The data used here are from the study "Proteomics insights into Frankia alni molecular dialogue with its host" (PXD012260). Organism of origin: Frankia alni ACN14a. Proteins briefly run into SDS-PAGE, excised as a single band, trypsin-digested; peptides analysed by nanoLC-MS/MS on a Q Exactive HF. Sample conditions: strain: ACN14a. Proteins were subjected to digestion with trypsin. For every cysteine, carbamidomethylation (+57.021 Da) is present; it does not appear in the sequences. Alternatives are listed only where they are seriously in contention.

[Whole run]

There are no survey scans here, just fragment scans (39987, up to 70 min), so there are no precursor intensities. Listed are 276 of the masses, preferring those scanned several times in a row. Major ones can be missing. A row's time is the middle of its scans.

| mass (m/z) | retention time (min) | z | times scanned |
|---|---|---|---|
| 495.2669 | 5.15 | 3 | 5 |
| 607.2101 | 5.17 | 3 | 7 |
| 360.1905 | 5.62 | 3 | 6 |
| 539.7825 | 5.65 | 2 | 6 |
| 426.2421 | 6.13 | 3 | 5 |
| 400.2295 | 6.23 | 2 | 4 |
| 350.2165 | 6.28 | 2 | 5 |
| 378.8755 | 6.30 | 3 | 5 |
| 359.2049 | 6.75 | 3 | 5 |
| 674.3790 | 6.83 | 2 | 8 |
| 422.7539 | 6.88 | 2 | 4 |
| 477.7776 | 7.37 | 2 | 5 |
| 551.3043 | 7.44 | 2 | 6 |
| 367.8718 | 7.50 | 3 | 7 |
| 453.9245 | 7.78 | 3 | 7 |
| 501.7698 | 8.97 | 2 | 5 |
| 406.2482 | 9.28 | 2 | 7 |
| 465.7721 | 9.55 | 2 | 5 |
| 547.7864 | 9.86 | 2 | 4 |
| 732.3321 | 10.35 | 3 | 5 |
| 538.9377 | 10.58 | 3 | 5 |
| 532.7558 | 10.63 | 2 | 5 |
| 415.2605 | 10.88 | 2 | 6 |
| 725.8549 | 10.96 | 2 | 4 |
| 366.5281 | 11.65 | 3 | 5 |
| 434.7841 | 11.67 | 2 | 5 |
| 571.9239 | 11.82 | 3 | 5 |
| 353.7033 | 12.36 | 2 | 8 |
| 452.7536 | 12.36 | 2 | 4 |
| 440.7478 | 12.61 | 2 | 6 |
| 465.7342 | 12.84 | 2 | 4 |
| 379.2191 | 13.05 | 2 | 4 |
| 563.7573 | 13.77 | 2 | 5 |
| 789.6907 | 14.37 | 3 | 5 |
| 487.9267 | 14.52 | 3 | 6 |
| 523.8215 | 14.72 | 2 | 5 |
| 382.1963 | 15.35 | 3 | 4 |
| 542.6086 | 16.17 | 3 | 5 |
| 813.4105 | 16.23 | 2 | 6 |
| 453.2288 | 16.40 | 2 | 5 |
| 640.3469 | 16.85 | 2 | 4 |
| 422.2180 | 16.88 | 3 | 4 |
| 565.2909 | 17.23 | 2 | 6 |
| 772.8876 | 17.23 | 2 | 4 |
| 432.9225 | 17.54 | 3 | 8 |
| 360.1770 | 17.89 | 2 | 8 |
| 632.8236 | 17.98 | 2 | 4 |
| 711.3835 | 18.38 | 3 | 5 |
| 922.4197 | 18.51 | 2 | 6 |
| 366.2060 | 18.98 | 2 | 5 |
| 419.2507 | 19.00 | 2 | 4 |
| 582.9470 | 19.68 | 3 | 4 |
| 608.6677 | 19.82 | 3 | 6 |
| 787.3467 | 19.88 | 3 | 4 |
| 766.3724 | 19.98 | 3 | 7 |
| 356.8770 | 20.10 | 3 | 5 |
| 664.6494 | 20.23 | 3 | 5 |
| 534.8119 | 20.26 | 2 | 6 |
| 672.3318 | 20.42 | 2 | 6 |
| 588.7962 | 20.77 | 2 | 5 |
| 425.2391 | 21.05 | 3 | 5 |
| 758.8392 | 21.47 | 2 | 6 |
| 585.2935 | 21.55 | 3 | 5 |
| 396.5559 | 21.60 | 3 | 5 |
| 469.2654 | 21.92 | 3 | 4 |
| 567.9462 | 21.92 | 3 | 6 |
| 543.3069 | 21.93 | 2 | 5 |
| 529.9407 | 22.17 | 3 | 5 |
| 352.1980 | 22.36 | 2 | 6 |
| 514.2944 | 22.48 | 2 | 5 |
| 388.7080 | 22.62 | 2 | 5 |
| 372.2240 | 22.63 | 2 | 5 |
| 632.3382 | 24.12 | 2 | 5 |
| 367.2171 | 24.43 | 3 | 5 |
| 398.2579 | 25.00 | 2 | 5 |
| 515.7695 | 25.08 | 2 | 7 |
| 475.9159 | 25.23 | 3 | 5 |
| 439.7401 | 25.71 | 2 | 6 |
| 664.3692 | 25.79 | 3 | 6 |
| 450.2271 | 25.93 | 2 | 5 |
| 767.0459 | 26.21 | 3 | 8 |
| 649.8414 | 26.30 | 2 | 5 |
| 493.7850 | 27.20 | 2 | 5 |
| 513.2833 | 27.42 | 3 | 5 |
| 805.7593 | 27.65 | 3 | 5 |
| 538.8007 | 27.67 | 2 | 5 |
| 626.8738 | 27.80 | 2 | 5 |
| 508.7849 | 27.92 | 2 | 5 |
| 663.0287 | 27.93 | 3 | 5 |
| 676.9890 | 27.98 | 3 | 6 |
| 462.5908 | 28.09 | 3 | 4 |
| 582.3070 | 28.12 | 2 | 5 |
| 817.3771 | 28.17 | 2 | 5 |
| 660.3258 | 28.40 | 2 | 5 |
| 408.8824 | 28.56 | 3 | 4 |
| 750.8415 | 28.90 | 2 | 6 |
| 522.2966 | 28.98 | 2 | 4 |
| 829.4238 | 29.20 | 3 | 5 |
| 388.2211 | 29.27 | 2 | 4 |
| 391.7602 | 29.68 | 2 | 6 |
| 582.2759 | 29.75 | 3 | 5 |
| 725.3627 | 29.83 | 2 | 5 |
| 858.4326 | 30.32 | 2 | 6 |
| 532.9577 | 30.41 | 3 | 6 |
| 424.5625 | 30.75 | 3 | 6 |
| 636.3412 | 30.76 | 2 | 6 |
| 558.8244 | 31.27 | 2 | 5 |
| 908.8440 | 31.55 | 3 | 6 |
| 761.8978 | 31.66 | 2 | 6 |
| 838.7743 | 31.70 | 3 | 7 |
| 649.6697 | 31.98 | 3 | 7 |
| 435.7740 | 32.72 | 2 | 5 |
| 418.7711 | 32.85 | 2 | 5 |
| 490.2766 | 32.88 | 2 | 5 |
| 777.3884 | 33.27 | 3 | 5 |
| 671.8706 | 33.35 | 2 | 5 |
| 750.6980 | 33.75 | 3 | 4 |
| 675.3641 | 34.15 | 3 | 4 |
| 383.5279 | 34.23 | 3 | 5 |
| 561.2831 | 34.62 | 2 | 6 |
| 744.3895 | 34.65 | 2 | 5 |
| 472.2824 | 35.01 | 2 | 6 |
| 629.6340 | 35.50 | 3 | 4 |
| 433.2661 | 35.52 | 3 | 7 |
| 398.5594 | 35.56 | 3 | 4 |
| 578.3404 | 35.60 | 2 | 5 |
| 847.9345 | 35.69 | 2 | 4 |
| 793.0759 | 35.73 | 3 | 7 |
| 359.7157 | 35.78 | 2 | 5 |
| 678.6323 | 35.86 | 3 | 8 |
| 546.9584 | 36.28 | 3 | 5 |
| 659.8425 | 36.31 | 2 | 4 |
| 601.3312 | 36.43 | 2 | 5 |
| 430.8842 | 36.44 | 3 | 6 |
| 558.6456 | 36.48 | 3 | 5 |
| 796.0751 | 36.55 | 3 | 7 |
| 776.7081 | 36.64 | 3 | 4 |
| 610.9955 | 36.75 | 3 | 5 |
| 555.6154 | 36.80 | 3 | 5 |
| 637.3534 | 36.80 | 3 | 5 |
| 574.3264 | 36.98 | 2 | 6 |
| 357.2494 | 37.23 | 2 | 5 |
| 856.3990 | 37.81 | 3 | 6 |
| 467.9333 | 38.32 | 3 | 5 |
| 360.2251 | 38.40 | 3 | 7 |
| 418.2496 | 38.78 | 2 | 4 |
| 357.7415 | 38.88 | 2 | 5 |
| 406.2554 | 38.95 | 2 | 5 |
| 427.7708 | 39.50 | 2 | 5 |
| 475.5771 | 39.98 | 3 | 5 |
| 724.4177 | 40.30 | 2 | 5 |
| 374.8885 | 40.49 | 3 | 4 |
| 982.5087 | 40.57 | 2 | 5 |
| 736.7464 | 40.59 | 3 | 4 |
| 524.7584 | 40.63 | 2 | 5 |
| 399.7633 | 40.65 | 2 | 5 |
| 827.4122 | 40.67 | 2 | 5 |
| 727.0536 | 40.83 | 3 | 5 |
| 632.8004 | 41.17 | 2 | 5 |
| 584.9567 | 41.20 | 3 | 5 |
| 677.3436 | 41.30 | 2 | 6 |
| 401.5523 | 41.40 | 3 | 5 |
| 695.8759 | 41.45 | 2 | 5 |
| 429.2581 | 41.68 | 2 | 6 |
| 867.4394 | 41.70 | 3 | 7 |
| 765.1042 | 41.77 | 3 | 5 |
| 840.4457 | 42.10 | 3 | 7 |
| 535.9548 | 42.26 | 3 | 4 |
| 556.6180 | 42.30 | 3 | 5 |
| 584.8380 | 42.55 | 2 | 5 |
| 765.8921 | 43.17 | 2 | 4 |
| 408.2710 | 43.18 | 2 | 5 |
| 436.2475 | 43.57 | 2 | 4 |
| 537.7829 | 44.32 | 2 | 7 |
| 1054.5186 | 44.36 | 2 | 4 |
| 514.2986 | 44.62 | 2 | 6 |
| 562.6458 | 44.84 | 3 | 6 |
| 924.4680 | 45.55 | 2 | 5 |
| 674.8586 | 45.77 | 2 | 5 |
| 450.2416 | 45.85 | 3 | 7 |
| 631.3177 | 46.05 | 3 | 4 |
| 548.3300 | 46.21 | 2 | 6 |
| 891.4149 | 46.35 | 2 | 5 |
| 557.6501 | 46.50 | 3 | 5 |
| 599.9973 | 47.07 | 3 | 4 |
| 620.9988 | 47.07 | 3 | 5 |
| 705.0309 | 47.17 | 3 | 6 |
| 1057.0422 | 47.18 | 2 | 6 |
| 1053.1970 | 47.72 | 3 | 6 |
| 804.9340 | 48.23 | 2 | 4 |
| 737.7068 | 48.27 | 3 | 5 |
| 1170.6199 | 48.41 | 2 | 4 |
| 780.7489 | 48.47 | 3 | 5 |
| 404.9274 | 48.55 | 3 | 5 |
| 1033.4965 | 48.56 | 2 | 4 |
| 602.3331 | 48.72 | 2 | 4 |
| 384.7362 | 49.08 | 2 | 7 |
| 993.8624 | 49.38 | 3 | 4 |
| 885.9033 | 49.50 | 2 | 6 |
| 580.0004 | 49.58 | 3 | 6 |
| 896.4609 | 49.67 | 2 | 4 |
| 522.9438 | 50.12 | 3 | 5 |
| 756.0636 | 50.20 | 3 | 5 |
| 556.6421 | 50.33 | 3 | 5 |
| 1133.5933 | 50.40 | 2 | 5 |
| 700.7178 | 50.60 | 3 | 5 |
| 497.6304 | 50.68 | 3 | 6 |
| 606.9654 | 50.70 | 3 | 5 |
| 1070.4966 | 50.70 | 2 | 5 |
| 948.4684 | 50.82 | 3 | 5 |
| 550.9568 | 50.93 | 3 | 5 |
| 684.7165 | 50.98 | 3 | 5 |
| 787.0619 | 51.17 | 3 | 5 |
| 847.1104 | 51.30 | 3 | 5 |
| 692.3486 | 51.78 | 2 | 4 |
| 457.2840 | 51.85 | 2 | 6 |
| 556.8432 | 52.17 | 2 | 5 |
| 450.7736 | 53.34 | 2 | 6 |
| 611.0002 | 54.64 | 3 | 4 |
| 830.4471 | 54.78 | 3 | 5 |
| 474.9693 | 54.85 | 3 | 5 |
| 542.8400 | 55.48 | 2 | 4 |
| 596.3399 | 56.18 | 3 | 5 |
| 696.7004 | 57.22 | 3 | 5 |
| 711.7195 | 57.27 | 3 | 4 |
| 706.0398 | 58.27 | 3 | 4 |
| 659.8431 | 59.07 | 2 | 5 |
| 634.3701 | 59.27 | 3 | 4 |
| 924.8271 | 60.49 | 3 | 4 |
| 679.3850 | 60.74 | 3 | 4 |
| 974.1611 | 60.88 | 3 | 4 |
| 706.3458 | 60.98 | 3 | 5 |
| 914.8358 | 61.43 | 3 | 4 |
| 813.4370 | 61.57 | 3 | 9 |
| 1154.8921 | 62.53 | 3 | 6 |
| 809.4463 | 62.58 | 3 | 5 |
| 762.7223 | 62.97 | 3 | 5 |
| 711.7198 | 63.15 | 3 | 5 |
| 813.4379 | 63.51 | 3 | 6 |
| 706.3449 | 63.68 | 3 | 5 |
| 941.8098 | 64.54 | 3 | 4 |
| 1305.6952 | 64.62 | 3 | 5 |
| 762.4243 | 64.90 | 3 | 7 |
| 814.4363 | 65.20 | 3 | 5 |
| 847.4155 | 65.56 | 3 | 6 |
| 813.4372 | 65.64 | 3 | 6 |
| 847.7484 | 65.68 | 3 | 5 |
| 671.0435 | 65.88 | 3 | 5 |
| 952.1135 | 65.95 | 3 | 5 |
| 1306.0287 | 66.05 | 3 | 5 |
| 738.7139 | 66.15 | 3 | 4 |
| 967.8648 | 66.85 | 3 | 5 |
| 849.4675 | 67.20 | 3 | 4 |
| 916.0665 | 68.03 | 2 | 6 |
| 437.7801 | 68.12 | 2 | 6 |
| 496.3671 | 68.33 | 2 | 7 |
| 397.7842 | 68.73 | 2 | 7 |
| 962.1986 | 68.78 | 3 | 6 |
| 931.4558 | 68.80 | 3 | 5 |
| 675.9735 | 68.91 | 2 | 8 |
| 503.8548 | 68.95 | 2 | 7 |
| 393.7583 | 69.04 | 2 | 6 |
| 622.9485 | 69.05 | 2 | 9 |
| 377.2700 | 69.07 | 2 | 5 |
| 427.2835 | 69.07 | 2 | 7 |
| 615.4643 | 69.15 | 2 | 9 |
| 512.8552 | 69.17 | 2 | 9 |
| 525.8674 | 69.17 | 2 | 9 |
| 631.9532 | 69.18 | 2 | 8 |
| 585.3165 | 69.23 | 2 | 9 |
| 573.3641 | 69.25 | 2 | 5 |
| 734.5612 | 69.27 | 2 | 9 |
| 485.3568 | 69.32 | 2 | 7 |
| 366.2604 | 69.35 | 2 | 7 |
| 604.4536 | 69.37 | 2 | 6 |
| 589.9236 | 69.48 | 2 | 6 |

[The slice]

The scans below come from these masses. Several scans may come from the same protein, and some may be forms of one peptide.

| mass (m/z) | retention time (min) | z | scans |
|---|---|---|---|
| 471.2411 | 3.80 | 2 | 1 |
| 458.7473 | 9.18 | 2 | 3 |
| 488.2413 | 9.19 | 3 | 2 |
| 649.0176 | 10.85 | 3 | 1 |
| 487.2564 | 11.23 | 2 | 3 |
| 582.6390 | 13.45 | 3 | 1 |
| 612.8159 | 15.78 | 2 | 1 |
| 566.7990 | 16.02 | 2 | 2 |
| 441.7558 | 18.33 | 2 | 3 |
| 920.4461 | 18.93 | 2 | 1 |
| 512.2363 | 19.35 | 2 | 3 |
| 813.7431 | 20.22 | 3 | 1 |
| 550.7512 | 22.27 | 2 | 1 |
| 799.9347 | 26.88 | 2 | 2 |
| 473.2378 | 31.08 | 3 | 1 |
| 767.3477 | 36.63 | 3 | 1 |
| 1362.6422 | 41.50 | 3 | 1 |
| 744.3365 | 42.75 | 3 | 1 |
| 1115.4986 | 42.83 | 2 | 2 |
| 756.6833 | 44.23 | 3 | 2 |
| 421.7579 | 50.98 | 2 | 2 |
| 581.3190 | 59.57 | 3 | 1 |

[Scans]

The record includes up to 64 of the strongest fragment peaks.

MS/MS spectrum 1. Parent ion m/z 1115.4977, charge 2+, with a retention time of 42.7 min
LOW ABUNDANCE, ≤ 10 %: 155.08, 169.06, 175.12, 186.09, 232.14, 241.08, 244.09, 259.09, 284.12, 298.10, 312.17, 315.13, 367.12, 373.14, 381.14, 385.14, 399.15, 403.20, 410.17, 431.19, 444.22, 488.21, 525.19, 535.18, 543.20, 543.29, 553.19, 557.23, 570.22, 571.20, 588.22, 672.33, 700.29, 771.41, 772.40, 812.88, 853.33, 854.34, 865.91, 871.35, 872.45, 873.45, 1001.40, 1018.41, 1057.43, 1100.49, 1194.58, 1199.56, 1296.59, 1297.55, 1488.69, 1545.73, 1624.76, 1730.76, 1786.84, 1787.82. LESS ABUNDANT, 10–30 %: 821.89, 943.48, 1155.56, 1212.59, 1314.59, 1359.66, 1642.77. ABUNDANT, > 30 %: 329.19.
Candidates:
  ANEEGSPGEFGPDATVEVDPGR: very high, 99%
Protein: PemK-like protein (FRAAL0833, Q0RSG1)
Peak identities:
175.12 y1
232.14 y2
329.19 y3
444.22 y4
543.29 y5
672.33 y6
771.41 y7
872.45 y8
943.48 y9
1155.56 y11
1212.59 y12
1359.66 y13
1488.69 y14
1545.73 y15
1642.77 y16
821.89 y16²⁺
1786.84 y18
186.09 b2
315.13 b3
588.22 b6
871.35 b9
1018.41 b10
312.17 y3-NH3
1194.58 y12-H2O
1624.76 y16-H2O
812.88 y16-H2O²⁺
169.06 b2-NH3
298.10 b3-NH3
570.22 b6-H2O
571.20 b6-NH3
853.33 b9-H2O
1057.43 b11-H2O
155.08 internal-PG
241.08 internal-EE-H2O
244.09 internal-NE
259.09 internal-EE
284.12 internal-PGE
373.14 internal-NEE
431.19 internal-PGEF
488.21 internal-PGEFG
854.34 b9-H2O 13C

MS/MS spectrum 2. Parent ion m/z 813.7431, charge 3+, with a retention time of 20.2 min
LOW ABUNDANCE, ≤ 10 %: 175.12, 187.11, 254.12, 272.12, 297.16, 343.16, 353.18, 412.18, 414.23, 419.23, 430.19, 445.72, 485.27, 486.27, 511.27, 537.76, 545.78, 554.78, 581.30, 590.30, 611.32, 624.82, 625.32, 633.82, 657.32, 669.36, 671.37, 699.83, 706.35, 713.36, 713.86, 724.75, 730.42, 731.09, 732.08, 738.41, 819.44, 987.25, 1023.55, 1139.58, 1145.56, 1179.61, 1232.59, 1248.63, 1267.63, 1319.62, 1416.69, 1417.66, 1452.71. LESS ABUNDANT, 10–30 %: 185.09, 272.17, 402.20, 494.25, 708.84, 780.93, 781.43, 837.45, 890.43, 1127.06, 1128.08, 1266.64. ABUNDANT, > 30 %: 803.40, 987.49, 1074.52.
Candidates:
  SVPTSKAPSPAPSSASPSPSSSGAAAR: high, 90%
Protein: PemK-like protein (FRAAL0833, Q0RSG1)
Peak identities:
175.12 y1
706.35 y8
803.40 y9
402.20 y9²⁺
890.43 y10
445.72 y10²⁺
987.49 y11
494.25 y11²⁺
1074.52 y12
537.76 y12²⁺
1145.56 y13
1232.59 y14
1319.62 y15
1416.69 y16
708.84 y16²⁺
1127.06 y25²⁺
187.11 b2
671.37 b7
1023.55 b11
699.83 y16-H2O²⁺
837.45 b9-H2O
419.23 b9-H2O²⁺
185.09 internal-PS
254.12 internal-PSS-H2O
272.12 internal-PSS
343.16 internal-APSS
353.18 internal-APSP
414.23 internal-PTSK
430.19 internal-PSSAS
485.27 internal-PTSKA

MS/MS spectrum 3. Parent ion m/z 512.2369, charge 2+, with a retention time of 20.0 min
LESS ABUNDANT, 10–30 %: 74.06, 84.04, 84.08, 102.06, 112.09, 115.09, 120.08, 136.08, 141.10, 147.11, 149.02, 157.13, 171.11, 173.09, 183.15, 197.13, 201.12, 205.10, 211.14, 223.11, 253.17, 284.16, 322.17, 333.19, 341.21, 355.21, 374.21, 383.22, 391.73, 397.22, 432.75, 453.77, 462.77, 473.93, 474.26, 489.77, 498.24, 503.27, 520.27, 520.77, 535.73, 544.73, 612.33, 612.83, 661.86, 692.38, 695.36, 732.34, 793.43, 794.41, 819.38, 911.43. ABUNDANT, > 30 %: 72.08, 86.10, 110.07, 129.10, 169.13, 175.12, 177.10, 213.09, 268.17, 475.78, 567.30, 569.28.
Candidates:
  GFSYADAHR: very high, 99%
Protein: Catalase (katA, Q0RKZ4)
Peak identities:
175.12 y1
383.22 y3
498.24 y4
569.28 y5
732.34 y6
819.38 y7
205.10 b2
177.10 a2
110.07 immonium H
112.09 immonium R-NH3
120.08 immonium F
136.08 immonium Y

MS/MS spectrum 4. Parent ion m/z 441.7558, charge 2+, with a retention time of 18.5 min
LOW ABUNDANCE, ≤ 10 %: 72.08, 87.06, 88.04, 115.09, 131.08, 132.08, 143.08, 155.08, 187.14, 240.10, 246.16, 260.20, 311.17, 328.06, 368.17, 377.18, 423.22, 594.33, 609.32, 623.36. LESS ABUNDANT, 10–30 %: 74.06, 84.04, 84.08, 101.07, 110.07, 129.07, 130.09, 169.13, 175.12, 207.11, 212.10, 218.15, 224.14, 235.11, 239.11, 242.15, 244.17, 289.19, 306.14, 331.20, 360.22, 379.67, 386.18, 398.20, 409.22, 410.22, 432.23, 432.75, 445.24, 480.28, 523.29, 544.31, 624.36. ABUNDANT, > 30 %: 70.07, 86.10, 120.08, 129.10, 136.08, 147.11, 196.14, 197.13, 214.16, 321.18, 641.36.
Candidates:
  QIPVNSPK: very high, 99%
Protein: Catalase (katA, Q0RKZ4)
Peak identities:
147.11 y1
244.17 y2
331.20 y3
445.24 y4
544.31 y5
641.36 y6
321.18 y6²⁺
242.15 b2
129.10 y1-H2O
130.09 y1-NH3
224.14 b2-H2O
101.07 a1
214.16 a2
432.75 prec-H2O²⁺
311.17 internal-PVN
398.20 internal-PVNS
70.07 immonium P
72.08 immonium V
84.04 immonium Q-NH3
84.08 immonium K-NH3
86.10 immonium L/I
87.06 immonium N
Another precursor seems to contribute: FTHPGTSAYAAAK, 3+, precursor 441.22. Ions: y2 218.15, y3 289.19, y4 360.22, b3 386.18, y6 594.33

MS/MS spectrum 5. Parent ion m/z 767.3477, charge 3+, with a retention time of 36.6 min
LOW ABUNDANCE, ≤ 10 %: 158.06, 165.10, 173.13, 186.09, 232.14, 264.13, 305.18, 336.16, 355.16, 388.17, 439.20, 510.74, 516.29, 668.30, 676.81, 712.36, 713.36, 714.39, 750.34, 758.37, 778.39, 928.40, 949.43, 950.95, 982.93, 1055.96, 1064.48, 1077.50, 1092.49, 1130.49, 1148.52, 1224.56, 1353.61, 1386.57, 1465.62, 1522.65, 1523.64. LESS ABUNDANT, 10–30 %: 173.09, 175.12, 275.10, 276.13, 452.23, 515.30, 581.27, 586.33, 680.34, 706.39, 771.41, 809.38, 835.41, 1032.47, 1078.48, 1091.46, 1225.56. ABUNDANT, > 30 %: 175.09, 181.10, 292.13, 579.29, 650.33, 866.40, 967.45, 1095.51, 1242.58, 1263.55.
Candidates:
  TAYTLRPDDDDW[+15.9949]GQAGTM[+15.9949]VR: high, 90%
Protein: Catalase (katA, Q0RKZ4)
Peak identities:
175.12 y1
579.29 y5
650.33 y6
778.39 y7
835.41 y8
982.93 y17²⁺
1064.48 y18²⁺
173.09 b2
336.16 b3
706.39 b6
1148.52 b10
1263.55 b11
1465.62 b12
1522.65 b13
515.30 y5-CH4SO
586.33 y6-CH4SO
714.39 y7-CH4SO
771.41 y8-CH4SO
510.74 y9-NH3²⁺
950.95 y17-CH4SO²⁺
1032.47 y18-CH4SO²⁺
1055.96 y18-NH3²⁺

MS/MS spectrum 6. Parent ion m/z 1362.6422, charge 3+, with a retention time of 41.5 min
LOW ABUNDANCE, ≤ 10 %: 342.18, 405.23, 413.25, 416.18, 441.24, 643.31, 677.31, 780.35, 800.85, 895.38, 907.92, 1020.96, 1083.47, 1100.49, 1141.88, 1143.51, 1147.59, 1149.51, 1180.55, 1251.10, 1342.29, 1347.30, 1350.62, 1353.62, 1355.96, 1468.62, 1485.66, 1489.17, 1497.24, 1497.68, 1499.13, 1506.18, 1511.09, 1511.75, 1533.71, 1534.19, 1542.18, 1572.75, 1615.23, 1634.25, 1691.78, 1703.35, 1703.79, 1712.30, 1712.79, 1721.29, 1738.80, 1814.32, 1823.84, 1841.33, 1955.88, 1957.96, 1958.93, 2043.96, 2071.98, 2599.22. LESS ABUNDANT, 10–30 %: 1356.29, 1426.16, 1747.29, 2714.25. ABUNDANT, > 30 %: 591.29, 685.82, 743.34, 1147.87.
Candidates:
  VQNVSDPVYAPNSYGGPAARPELTDDGGRWHADGEMVR isolated at M+2: high, 90%
Protein: Catalase (katA, Q0RKZ4)
Peak identities:
405.23 y3
591.29 y5
1100.49 y9
685.82 y12²⁺
1485.66 y13
743.34 y13²⁺
800.85 y14²⁺
907.92 y16²⁺
1020.96 y18²⁺
1506.18 y28²⁺
1721.29 y32²⁺
342.18 b3
441.24 b4
643.31 b6
2043.96 b20
2599.22 b25
2714.25 b26
1747.29 b33²⁺
1083.47 y9-NH3
677.31 y12-NH3²⁺
1468.62 y13-NH3
1497.68 y28-NH3²⁺
1712.30 y32-H2O²⁺
1712.79 y32-NH3²⁺
1353.62 b13-H2O
1738.80 b33-NH3²⁺
413.25 a4
1355.96 prec-H2O³⁺
1356.29 prec-NH3³⁺
416.18 internal-NVSD

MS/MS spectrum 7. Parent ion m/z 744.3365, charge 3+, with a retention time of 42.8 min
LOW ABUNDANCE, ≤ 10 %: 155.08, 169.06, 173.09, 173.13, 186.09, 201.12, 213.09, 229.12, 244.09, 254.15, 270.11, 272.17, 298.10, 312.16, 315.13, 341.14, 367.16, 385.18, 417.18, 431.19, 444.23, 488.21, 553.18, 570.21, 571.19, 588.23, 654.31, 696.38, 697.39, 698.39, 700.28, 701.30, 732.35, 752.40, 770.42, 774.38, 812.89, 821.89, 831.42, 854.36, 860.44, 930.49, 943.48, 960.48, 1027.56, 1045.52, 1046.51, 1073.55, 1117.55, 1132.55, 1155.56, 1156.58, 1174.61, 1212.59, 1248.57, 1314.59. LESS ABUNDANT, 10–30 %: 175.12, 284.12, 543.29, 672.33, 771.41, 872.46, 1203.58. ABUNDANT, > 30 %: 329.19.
Candidates:
  ANEEGSPGEFGPDATVEVDPGR isolated at M+1: very high, 99%
Protein: PemK-like protein (FRAAL0833, Q0RSG1)
Peak identities:
175.12 y1
329.19 y3
444.23 y4
543.29 y5
672.33 y6
771.41 y7
872.46 y8
943.48 y9
1155.56 y11
1212.59 y12
821.89 y16²⁺
186.09 b2
315.13 b3
588.23 b6
312.16 y3-NH3
654.31 y6-H2O
812.89 y16-H2O²⁺
169.06 b2-NH3
298.10 b3-NH3
570.21 b6-H2O
571.19 b6-NH3
155.08 internal-PG
173.09 internal-AT
173.13 internal-TV-CO
201.12 internal-TV
213.09 internal-PD
229.12 internal-VE
244.09 internal-NE
270.11 internal-GPD
284.12 internal-PGE
341.14 internal-GPDA
417.18 internal-FGPD
431.19 internal-PGEF
488.21 internal-PGEFG

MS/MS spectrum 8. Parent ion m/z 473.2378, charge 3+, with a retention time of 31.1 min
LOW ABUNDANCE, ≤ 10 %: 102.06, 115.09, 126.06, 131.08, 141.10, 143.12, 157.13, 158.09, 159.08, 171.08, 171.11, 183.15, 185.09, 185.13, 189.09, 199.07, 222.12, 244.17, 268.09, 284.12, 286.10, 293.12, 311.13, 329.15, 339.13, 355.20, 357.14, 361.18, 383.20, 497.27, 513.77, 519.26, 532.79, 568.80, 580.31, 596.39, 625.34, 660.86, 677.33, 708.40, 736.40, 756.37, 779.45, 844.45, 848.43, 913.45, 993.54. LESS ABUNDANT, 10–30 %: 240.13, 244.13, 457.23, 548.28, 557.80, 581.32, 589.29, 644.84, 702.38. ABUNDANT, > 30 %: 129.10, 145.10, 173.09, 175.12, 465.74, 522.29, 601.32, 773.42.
Candidates:
  ESSALPREPFER: high, 90%
Protein: PemK-like protein (FRAAL0833, Q0RSG1)
Peak identities:
175.12 y1
548.28 y4
465.74 y7²⁺
522.29 y8²⁺
557.80 y9²⁺
601.32 y10²⁺
644.84 y11²⁺
158.09 y1-NH3
913.45 y7-NH3
457.23 y7-NH3²⁺
513.77 y8-NH3²⁺
199.07 b2-H2O
286.10 b3-H2O
357.14 b4-H2O
102.06 a1
189.09 a2
131.08 internal-SA-CO
157.13 internal-AL-CO
159.08 internal-SA
185.13 internal-AL
756.37 internal-PREPFE

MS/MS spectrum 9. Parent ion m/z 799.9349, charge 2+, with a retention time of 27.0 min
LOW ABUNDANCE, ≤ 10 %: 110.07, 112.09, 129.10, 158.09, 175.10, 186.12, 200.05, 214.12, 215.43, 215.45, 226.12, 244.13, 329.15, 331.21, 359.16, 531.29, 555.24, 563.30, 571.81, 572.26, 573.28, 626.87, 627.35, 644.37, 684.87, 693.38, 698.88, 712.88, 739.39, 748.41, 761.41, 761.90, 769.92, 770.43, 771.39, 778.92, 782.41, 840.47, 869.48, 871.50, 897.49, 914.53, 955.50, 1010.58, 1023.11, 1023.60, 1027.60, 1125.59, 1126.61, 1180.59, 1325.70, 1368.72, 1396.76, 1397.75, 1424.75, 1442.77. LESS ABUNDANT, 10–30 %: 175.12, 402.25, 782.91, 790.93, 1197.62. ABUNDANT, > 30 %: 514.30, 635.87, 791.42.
Candidates:
  NVDKDLGGRIEAGVR: very high, 99%
Protein: Catalase (katA, Q0RKZ4)
Peak identities:
175.12 y1
331.21 y3
402.25 y4
531.29 y5
644.37 y6
914.53 y9
1027.60 y10
514.30 y10²⁺
571.81 y11²⁺
635.87 y12²⁺
693.38 y13²⁺
214.12 b2
329.15 b3
955.50 b9
1197.62 b11
1424.75 b14
712.88 b14²⁺
158.09 y1-NH3
627.35 y6-NH3
840.47 y8-NH3
897.49 y9-NH3
1010.58 y10-NH3
1125.59 y11-NH3
563.30 y11-NH3²⁺
626.87 y12-H2O²⁺
1368.72 y13-NH3
684.87 y13-NH3²⁺
555.24 b5-NH3
1180.59 b11-NH3
186.12 a2
1396.76 a14
790.93 prec-H2O²⁺
791.42 prec-NH3²⁺
244.13 internal-DK
359.16 internal-DKD
112.09 immonium R-NH3

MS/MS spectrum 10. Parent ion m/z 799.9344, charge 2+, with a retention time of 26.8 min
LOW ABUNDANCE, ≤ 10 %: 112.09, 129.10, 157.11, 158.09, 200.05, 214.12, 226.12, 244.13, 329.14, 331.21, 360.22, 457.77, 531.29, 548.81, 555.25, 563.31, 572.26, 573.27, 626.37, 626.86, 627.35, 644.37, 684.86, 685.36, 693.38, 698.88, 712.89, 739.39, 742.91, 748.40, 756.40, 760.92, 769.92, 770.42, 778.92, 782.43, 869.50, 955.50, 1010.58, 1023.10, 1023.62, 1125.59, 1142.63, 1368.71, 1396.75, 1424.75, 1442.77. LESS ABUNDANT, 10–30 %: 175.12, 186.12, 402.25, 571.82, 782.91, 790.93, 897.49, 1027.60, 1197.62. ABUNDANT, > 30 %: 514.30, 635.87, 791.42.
Same precursor as scan 9 and at about the same time. Recurring here: scan 9's y4, y5, y6, y10, y10²⁺, y11²⁺, y12²⁺ and y13²⁺.
Candidates:
  NVDKDLGGRIEAGVR: very high, 99%
Protein: Catalase (katA, Q0RKZ4)
Peak identities:
175.12 y1
331.21 y3
402.25 y4
531.29 y5
644.37 y6
1027.60 y10
514.30 y10²⁺
1142.63 y11
571.82 y11²⁺
635.87 y12²⁺
693.38 y13²⁺
742.91 y14²⁺
214.12 b2
329.14 b3
685.36 b6
955.50 b9
1197.62 b11
1424.75 b14
157.11 y1-H2O
158.09 y1-NH3
626.37 y6-H2O
627.35 y6-NH3
897.49 y9-NH3
1010.58 y10-NH3
563.31 y11-NH3²⁺
626.86 y12-H2O²⁺
684.86 y13-NH3²⁺
555.25 b5-NH3
186.12 a2
1396.75 a14
790.93 prec-H2O²⁺
791.42 prec-NH3²⁺
244.13 internal-DK
112.09 immonium R-NH3

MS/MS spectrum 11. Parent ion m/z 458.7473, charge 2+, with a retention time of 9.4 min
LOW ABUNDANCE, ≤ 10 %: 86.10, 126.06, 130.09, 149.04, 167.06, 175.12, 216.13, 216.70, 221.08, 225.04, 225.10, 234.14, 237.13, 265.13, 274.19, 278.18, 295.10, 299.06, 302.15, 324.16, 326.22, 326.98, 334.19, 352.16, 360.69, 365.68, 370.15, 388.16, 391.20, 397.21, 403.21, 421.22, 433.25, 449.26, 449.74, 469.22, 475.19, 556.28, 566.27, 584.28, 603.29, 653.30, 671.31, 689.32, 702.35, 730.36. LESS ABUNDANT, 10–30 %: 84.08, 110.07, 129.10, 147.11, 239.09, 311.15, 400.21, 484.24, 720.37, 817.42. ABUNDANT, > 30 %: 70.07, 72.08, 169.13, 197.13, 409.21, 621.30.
Candidates:
  VPVHSYSK: very high, 99%
Protein: Catalase (katA, Q0RKZ4)
Peak identities:
147.11 y1
234.14 y2
397.21 y3
484.24 y4
621.30 y5
311.15 y5²⁺
720.37 y6
360.69 y6²⁺
817.42 y7
409.21 y7²⁺
197.13 b2
433.25 b4
129.10 y1-H2O
130.09 y1-NH3
216.13 y2-H2O
603.29 y5-H2O
302.15 y5-H2O²⁺
702.35 y6-H2O
400.21 y7-H2O²⁺
278.18 b3-H2O
169.13 a2
449.74 prec-H2O²⁺
225.10 internal-HS
237.13 internal-VH
324.16 internal-VHS
334.19 internal-PVH
370.15 internal-HSY-H2O
388.16 internal-HSY
421.22 internal-PVHS
475.19 internal-HSYS
584.28 internal-PVHSY
671.31 internal-PVHSYS
70.07 immonium P
72.08 immonium V
84.08 immonium K-NH3
110.07 immonium H

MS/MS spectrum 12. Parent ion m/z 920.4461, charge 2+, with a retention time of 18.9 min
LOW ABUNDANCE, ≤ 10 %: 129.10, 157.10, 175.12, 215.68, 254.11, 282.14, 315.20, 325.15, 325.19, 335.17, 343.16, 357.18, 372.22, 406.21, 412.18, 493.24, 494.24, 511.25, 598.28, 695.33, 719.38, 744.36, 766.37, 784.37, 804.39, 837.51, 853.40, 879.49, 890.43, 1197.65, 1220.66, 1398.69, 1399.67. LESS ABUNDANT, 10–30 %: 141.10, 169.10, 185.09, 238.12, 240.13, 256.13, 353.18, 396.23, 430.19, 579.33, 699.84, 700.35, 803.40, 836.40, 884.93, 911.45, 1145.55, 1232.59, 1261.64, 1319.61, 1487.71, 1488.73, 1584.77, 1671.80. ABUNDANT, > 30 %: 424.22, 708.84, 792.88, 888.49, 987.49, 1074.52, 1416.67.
Relative to scan 2, this peptide measures about 599.33 Da lighter. The peaks in common include that scan's y10, y11, y12, y13, y14, y15, y16 and y16²⁺. Moved by the same mass: that scan's b11 to 424.22 (b5 here).
Candidates:
  APSPAPSSASPSPSSSGAAAR: very high, 99%
Protein: PemK-like protein (FRAAL0833, Q0RSG1)
Peak identities:
175.12 y1
803.40 y9
890.43 y10
987.49 y11
1074.52 y12
1145.55 y13
1232.59 y14
1319.61 y15
1416.67 y16
708.84 y16²⁺
1487.71 y17
744.36 y17²⁺
1584.77 y18
792.88 y18²⁺
1671.80 y19
836.40 y19²⁺
884.93 y20²⁺
169.10 b2
256.13 b3
353.18 b4
424.22 b5
695.33 b8
766.37 b9
853.40 b10
784.37 y18-NH3²⁺
238.12 b3-H2O
335.17 b4-H2O
406.21 b5-H2O
141.10 a2
325.19 a4
396.23 a5
157.10 internal-PS-CO
185.09 internal-PS
282.14 internal-PSP
343.16 internal-APSS
430.19 internal-PSSAS
511.25 internal-PAPSSA

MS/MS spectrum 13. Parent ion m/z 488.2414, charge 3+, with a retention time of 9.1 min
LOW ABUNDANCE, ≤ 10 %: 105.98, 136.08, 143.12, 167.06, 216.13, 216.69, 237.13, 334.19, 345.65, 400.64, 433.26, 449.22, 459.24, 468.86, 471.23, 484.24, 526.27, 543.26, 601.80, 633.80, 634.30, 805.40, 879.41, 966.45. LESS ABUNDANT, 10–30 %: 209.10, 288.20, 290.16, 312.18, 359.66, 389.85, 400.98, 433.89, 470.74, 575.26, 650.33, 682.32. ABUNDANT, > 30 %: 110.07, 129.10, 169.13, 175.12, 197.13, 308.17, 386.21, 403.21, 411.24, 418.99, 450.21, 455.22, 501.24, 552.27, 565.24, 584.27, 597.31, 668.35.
Against scan 11, the neutral mass is about 546.22 Da heavier. Shared peaks include scan 11's b2. Shifted by that mass, divided by the ion's charge: scan 11's y5²⁺ to 584.27 (y10²⁺ here), y6²⁺ to 633.80 (y11²⁺ here), y7²⁺ to 682.32 (y12²⁺ here).
Candidates:
  VPVHSYSKDGAM[+15.9949]R: very high, 99%
Protein: Catalase (katA, Q0RKZ4)
Peak identities:
175.12 y1
450.21 y4
565.24 y5
584.27 y10²⁺
389.85 y10³⁺
633.80 y11²⁺
682.32 y12²⁺
455.22 y12³⁺
197.13 b2
386.21 y4-CH4SO
501.24 y5-CH4SO
552.27 y10-CH4SO²⁺
575.26 y10-H2O²⁺
601.80 y11-CH4SO²⁺
650.33 y12-CH4SO²⁺
169.13 a2
334.19 internal-PVH
110.07 immonium H
136.08 immonium Y
634.30 y11²⁺ 13C

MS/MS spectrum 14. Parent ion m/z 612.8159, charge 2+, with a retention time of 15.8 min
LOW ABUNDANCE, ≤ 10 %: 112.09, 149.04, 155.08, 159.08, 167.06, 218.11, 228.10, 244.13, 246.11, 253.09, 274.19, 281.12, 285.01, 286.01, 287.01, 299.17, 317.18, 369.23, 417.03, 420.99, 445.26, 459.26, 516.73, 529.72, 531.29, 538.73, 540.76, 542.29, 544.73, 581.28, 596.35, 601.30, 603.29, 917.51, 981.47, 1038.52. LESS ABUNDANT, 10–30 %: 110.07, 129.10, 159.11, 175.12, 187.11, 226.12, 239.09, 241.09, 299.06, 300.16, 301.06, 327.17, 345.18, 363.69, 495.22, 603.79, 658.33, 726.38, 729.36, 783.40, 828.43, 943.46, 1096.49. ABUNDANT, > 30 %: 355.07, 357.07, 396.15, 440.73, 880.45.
Candidates:
  VSGTPGPSGPSGPK: very high, 99%
Protein: Uncharacterized protein (FRAAL5727, Q0RDV7)
Peak identities:
542.29 y6
726.38 y8
363.69 y8²⁺
783.40 y9
880.45 y10
440.73 y10²⁺
1038.52 y12
187.11 b2
244.13 b3
345.18 b4
981.47 b12
129.10 y1-H2O
226.12 b3-H2O
327.17 b4-H2O
159.11 a2
317.18 a4
228.10 internal-SGT-H2O
246.11 internal-SGT

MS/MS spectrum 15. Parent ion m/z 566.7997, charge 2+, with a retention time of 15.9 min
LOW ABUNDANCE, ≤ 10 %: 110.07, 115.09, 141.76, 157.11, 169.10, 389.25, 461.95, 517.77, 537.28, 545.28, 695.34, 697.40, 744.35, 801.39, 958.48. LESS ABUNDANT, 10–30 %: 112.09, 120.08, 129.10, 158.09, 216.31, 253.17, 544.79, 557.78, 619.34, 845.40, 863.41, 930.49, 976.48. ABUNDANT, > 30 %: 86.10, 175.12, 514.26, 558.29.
Candidates:
  LREDTETLR: very high, 99%
Protein: Uncharacterized protein (FRAAL5727, Q0RDV7)
Peak identities:
175.12 y1
389.25 y3
619.34 y5
863.41 y7
514.26 b4
744.35 b6
845.40 b7
958.48 b8
157.11 y1-H2O
158.09 y1-NH3
253.17 b2-NH3
930.49 a8
558.29 prec-NH3²⁺
86.10 immonium L/I
112.09 immonium R-NH3

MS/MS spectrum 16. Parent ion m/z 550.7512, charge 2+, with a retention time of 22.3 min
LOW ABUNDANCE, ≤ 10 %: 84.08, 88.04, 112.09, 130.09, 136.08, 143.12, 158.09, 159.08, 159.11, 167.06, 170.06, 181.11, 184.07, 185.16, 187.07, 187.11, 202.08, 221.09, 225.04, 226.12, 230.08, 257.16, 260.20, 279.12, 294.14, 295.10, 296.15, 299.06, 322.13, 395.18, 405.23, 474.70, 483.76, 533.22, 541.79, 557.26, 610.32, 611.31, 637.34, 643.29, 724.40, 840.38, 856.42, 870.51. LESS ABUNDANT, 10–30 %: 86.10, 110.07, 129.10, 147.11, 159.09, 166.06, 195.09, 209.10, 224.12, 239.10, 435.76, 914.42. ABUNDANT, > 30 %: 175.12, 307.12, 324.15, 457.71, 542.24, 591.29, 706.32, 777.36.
Candidates:
  WHADGEMVR: very high, 99%
Protein: Catalase (katA, Q0RKZ4)
Peak identities:
175.12 y1
405.23 y3
591.29 y5
296.15 y5²⁺
706.32 y6
777.36 y7
914.42 y8
457.71 y8²⁺
324.15 b2
395.18 b3
158.09 y1-NH3
257.16 y2-NH3
542.24 prec-NH3²⁺
159.08 internal-AD-CO
181.11 internal-HA-CO
187.07 internal-AD
209.10 internal-HA
88.04 immonium D
110.07 immonium H
112.09 immonium R-NH3
159.09 immonium W

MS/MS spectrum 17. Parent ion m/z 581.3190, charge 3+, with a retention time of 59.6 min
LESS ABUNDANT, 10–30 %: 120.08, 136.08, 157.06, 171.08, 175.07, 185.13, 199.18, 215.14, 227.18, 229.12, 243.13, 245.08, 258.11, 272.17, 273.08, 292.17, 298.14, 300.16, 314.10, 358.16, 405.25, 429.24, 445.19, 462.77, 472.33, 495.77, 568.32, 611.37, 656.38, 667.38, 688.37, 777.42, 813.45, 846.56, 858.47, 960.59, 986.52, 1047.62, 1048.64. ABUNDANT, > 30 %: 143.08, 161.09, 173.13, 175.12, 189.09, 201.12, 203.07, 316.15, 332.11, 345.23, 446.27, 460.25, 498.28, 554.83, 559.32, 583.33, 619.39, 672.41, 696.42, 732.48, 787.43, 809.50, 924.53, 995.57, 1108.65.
Candidates:
  SLLQTAAAGAADLVDGLR: very high, 99%
Protein: Uncharacterized protein (FRAAL5727, Q0RDV7)
Peak identities:
175.12 y1
345.23 y3
460.25 y4
559.32 y5
672.41 y6
787.43 y7
858.47 y8
986.52 y10
201.12 b2
813.45 b9
667.38 b7-H2O
173.13 a2
258.11 internal-AAD
300.16 internal-ADL
Another precursor seems to contribute: LSDLLFILAR, 2+, precursor 580.86. Ions: b3 316.15, b4 429.24, y4 472.33, y5 619.39, y6 732.48, y8 960.59, y9 1047.62

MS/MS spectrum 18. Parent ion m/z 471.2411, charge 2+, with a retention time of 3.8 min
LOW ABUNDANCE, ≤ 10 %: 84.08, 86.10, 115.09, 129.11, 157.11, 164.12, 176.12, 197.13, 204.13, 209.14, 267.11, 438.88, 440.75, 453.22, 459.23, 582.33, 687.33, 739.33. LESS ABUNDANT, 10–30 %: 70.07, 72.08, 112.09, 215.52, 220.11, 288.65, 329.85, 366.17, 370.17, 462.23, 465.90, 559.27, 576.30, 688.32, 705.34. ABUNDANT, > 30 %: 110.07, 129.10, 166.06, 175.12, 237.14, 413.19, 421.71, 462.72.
Candidates:
  VHEGGMRR: very high, 98%
Protein: PemK-like protein (FRAAL0833, Q0RSG1)
Peak identities:
175.12 y1
576.30 y5
288.65 y5²⁺
705.34 y6
421.71 y7²⁺
237.14 b2
366.17 b3
157.11 y1-H2O
559.27 y5-NH3
687.33 y6-H2O
688.32 y6-NH3
413.19 y7-NH3²⁺
209.14 a2
462.23 prec-H2O²⁺
462.72 prec-NH3²⁺
267.11 internal-HE
72.08 immonium V
110.07 immonium H
112.09 immonium R-NH3
129.11 immonium R

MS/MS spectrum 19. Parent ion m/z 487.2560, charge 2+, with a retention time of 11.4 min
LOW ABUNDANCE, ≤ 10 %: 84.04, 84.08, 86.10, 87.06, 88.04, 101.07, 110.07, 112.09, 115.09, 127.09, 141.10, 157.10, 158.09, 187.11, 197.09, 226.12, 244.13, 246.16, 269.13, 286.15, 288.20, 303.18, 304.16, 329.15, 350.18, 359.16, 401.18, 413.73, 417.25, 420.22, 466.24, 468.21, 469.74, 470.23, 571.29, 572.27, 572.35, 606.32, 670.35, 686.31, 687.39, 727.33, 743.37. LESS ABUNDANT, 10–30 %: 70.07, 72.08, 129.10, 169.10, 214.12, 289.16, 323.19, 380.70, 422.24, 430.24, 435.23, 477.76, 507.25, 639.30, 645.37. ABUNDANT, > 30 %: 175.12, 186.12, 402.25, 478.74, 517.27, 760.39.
Compared with scan 10, the neutral mass is about 625.36 Da lighter. Recurring here: scan 10's b2, b3 and y1. Moved by the same mass, divided by the ion's charge: scan 10's b11 to 572.27 (b5 here), y10 to 402.25 (y4 here), y11 to 517.27 (y5 here), y12²⁺ to 323.19 (y6²⁺ here), y13²⁺ to 380.70 (y7²⁺ here).
Candidates:
  NVDKDLGGR: very high, 99%
Protein: Catalase (katA, Q0RKZ4)
Peak identities:
175.12 y1
289.16 y3
402.25 y4
517.27 y5
645.37 y6
323.19 y6²⁺
760.39 y7
380.70 y7²⁺
430.24 y8²⁺
214.12 b2
329.15 b3
572.27 b5
158.09 y1-NH3
743.37 y7-NH3
197.09 b2-NH3
87.06 a1
186.12 a2
478.74 prec-NH3²⁺
244.13 internal-DK
359.16 internal-DKD
72.08 immonium V
84.08 immonium K-NH3
86.10 immonium L/I
88.04 immonium D
112.09 immonium R-NH3
Another precursor seems to contribute: SDAREPAQVSSTGR, 3+, precursor 487.57. Ions: y4 420.22, y5 507.25, y6 606.32, b7 727.33

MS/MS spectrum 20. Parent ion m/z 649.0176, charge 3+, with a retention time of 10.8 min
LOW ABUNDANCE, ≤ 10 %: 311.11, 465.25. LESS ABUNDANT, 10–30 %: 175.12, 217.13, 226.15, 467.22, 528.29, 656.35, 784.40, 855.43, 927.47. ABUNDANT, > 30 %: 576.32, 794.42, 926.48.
Candidates:
  AKQHLTDPKAAQQANPAR: high, 90%
Protein: Catalase (katA, Q0RKZ4)
Peak identities:
175.12 y1
528.29 y5
656.35 y6
784.40 y7
855.43 y8
926.48 y9
576.32 y11²⁺
465.25 b4
794.42 b7
226.15 internal-PK
467.22 internal-HLTD

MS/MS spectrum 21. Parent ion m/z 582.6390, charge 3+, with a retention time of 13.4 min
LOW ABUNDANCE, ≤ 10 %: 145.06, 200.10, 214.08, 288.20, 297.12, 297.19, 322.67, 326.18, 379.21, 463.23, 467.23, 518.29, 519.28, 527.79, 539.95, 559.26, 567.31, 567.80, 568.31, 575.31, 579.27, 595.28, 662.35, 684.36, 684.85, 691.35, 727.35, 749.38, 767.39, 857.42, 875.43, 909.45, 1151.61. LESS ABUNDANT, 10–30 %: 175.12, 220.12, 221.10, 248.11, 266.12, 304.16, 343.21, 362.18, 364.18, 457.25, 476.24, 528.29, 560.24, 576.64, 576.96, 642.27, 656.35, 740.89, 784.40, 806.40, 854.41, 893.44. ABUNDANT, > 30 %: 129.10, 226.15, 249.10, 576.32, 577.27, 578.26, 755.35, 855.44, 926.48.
Against scan 20, this peptide measures about 199.14 Da lighter. Shared peaks include scan 20's y1, y5, y6, y7, y8, y9 and y11²⁺. Moved by the same mass: scan 20's b4 to 266.12 (b2 here), b7 to 595.28 (b5 here).
Candidates:
  QHLTDPKAAQQANPAR: very high, 99%
Protein: Catalase (katA, Q0RKZ4)
Peak identities:
175.12 y1
343.21 y3
457.25 y4
528.29 y5
656.35 y6
784.40 y7
855.44 y8
926.48 y9
527.79 y10²⁺
1151.61 y11
576.32 y11²⁺
684.36 y13²⁺
740.89 y14²⁺
539.95 y15³⁺
266.12 b2
379.21 b3
595.28 b5
326.18 y3-NH3
767.39 y7-NH3
909.45 y9-NH3
519.28 y10-NH3²⁺
567.80 y11-NH3²⁺
248.11 b2-H2O
249.10 b2-NH3
362.18 b3-NH3
463.23 b4-NH3
577.27 b5-H2O
578.26 b5-NH3
576.64 prec-H2O³⁺
576.96 prec-NH3³⁺
200.10 internal-AQ
226.15 internal-PK
297.19 internal-PKA
467.23 internal-HLTD
Another precursor seems to contribute: TM[+15.9949]GHAGAIVSGSSGTAQAK, 3+, precursor 582.95. Ions: y6 575.31, b7 642.27, y7 662.35, y8 749.38, b8 755.35, y9 806.40, b9 854.41

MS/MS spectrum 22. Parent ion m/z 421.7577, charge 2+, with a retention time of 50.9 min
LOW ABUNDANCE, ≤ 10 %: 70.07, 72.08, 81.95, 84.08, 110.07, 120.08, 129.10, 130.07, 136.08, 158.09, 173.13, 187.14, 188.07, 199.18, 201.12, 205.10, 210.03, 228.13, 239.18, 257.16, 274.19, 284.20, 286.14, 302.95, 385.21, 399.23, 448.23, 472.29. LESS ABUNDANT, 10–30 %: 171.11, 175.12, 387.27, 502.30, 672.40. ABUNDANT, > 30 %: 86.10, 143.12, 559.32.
Candidates:
  GLLGDLVR: very high, 99%
Protein: PemK-like protein (FRAAL0833, Q0RSG1)
Peak identities:
175.12 y1
274.19 y2
387.27 y3
502.30 y4
559.32 y5
672.40 y6
171.11 b2
284.20 b3
158.09 y1-NH3
257.16 y2-NH3
143.12 a2
286.14 internal-LGD
385.21 internal-GDLV
399.23 internal-LLGD
72.08 immonium V
86.10 immonium L/I

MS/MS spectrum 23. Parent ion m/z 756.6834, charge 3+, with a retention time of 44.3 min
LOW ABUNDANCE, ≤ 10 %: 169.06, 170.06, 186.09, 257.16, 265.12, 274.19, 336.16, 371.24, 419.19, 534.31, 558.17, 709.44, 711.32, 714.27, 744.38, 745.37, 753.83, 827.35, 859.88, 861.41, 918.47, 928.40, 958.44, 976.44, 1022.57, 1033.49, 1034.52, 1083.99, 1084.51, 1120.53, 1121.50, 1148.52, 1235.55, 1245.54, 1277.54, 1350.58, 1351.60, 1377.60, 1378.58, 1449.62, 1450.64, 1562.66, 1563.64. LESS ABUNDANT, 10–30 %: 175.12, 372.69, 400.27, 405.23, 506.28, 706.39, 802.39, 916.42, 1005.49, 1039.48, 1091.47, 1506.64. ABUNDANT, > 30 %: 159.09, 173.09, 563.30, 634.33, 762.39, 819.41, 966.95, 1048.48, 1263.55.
Compared with scan 5, this peptide measures about 31.99 Da lighter. The peaks in common include scan 5's b2, b3, b6, b10, b11 and y1. Shifted by that mass, divided by the ion's charge: that scan's y17²⁺ to 966.95, y18²⁺ to 1048.48.
Candidates:
  TAYTLRPDDDDWGQAGTMVR: very high, 99%
Protein: Catalase (katA, Q0RKZ4)
Peak identities:
175.12 y1
274.19 y2
405.23 y3
506.28 y4
563.30 y5
634.33 y6
762.39 y7
819.41 y8
1005.49 y9
1120.53 y10
1235.55 y11
1350.58 y12
1562.66 y14
859.88 y15²⁺
916.42 y16²⁺
966.95 y17²⁺
1048.48 y18²⁺
1083.99 y19²⁺
173.09 b2
336.16 b3
706.39 b6
918.47 b8
1033.49 b9
1148.52 b10
1263.55 b11
1449.62 b12
1506.64 b13
753.83 b13²⁺
257.16 y2-NH3
744.38 y7-H2O
745.37 y7-NH3
372.69 y7-H2O²⁺
802.39 y8-NH3
958.44 y17-NH3²⁺
1039.48 y18-H2O²⁺
419.19 b4-H2O
1245.54 b11-H2O
186.09 internal-GQ
265.12 internal-YT
371.24 internal-TLR
534.31 internal-YTLR
558.17 internal-PDDDD
159.09 immonium W

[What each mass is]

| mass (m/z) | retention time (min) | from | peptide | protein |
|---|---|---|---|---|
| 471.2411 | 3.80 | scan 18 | VHEGGMRR | PemK-like protein (Q0RSG1) |
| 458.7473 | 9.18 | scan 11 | VPVHSYSK | katA |
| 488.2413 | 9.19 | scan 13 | VPVHSYSKDGAM[+15.9949]R | katA |
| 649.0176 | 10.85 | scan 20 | AKQHLTDPKAAQQANPAR | katA |
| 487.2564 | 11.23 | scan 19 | NVDKDLGGR | katA |
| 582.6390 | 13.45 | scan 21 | QHLTDPKAAQQANPAR | katA |
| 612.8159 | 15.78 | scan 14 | VSGTPGPSGPSGPK | Uncharacterized protein (Q0RDV7) |
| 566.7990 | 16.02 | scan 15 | LREDTETLR | Uncharacterized protein (Q0RDV7) |
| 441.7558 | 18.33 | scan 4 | QIPVNSPK | katA |
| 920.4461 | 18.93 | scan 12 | APSPAPSSASPSPSSSGAAAR | PemK-like protein (Q0RSG1) |
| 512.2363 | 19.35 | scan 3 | GFSYADAHR | katA |
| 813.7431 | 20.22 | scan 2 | SVPTSKAPSPAPSSASPSPSSSGAAAR | PemK-like protein (Q0RSG1) |
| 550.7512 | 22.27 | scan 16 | WHADGEMVR | katA |
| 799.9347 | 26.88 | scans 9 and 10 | NVDKDLGGRIEAGVR | katA |
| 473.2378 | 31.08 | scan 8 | ESSALPREPFER | PemK-like protein (Q0RSG1) |
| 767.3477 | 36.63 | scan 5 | TAYTLRPDDDDW[+15.9949]GQAGTM[+15.9949]VR | katA |
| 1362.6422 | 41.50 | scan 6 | VQNVSDPVYAPNSYGGPAARPELTDDGGRWHADGEMVR isolated at M+2 | katA |
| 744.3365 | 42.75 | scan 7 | ANEEGSPGEFGPDATVEVDPGR isolated at M+1 | PemK-like protein (Q0RSG1) |
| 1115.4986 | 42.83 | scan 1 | ANEEGSPGEFGPDATVEVDPGR | PemK-like protein (Q0RSG1) |
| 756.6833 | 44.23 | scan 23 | TAYTLRPDDDDWGQAGTMVR | katA |
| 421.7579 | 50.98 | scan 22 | GLLGDLVR | PemK-like protein (Q0RSG1) |
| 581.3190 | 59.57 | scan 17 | SLLQTAAAGAADLVDGLR | Uncharacterized protein (Q0RDV7) |

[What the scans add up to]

- Scans 1, 2, 7, 8, 12, 18 and 22: 6 peptides of PemK-like protein (FRAAL0833, Q0RSG1). These scans cover residues 2-9, 37-63, 76-97 and 189-208 of its 220 residues.
- Scans 3, 4, 5, 6, 9, 10, 11, 13, 16, 19, 20, 21 and 23: 11 peptides of Catalase (katA, Q0RKZ4). These scans cover residues 342-350, 359-437 and 474-506 of its 513 residues.
- Scans 14, 15 and 17: 3 peptides of Uncharacterized protein (FRAAL5727, Q0RDV7). These scans cover residues 19-32, 195-212 and 279-287 of its 299 residues.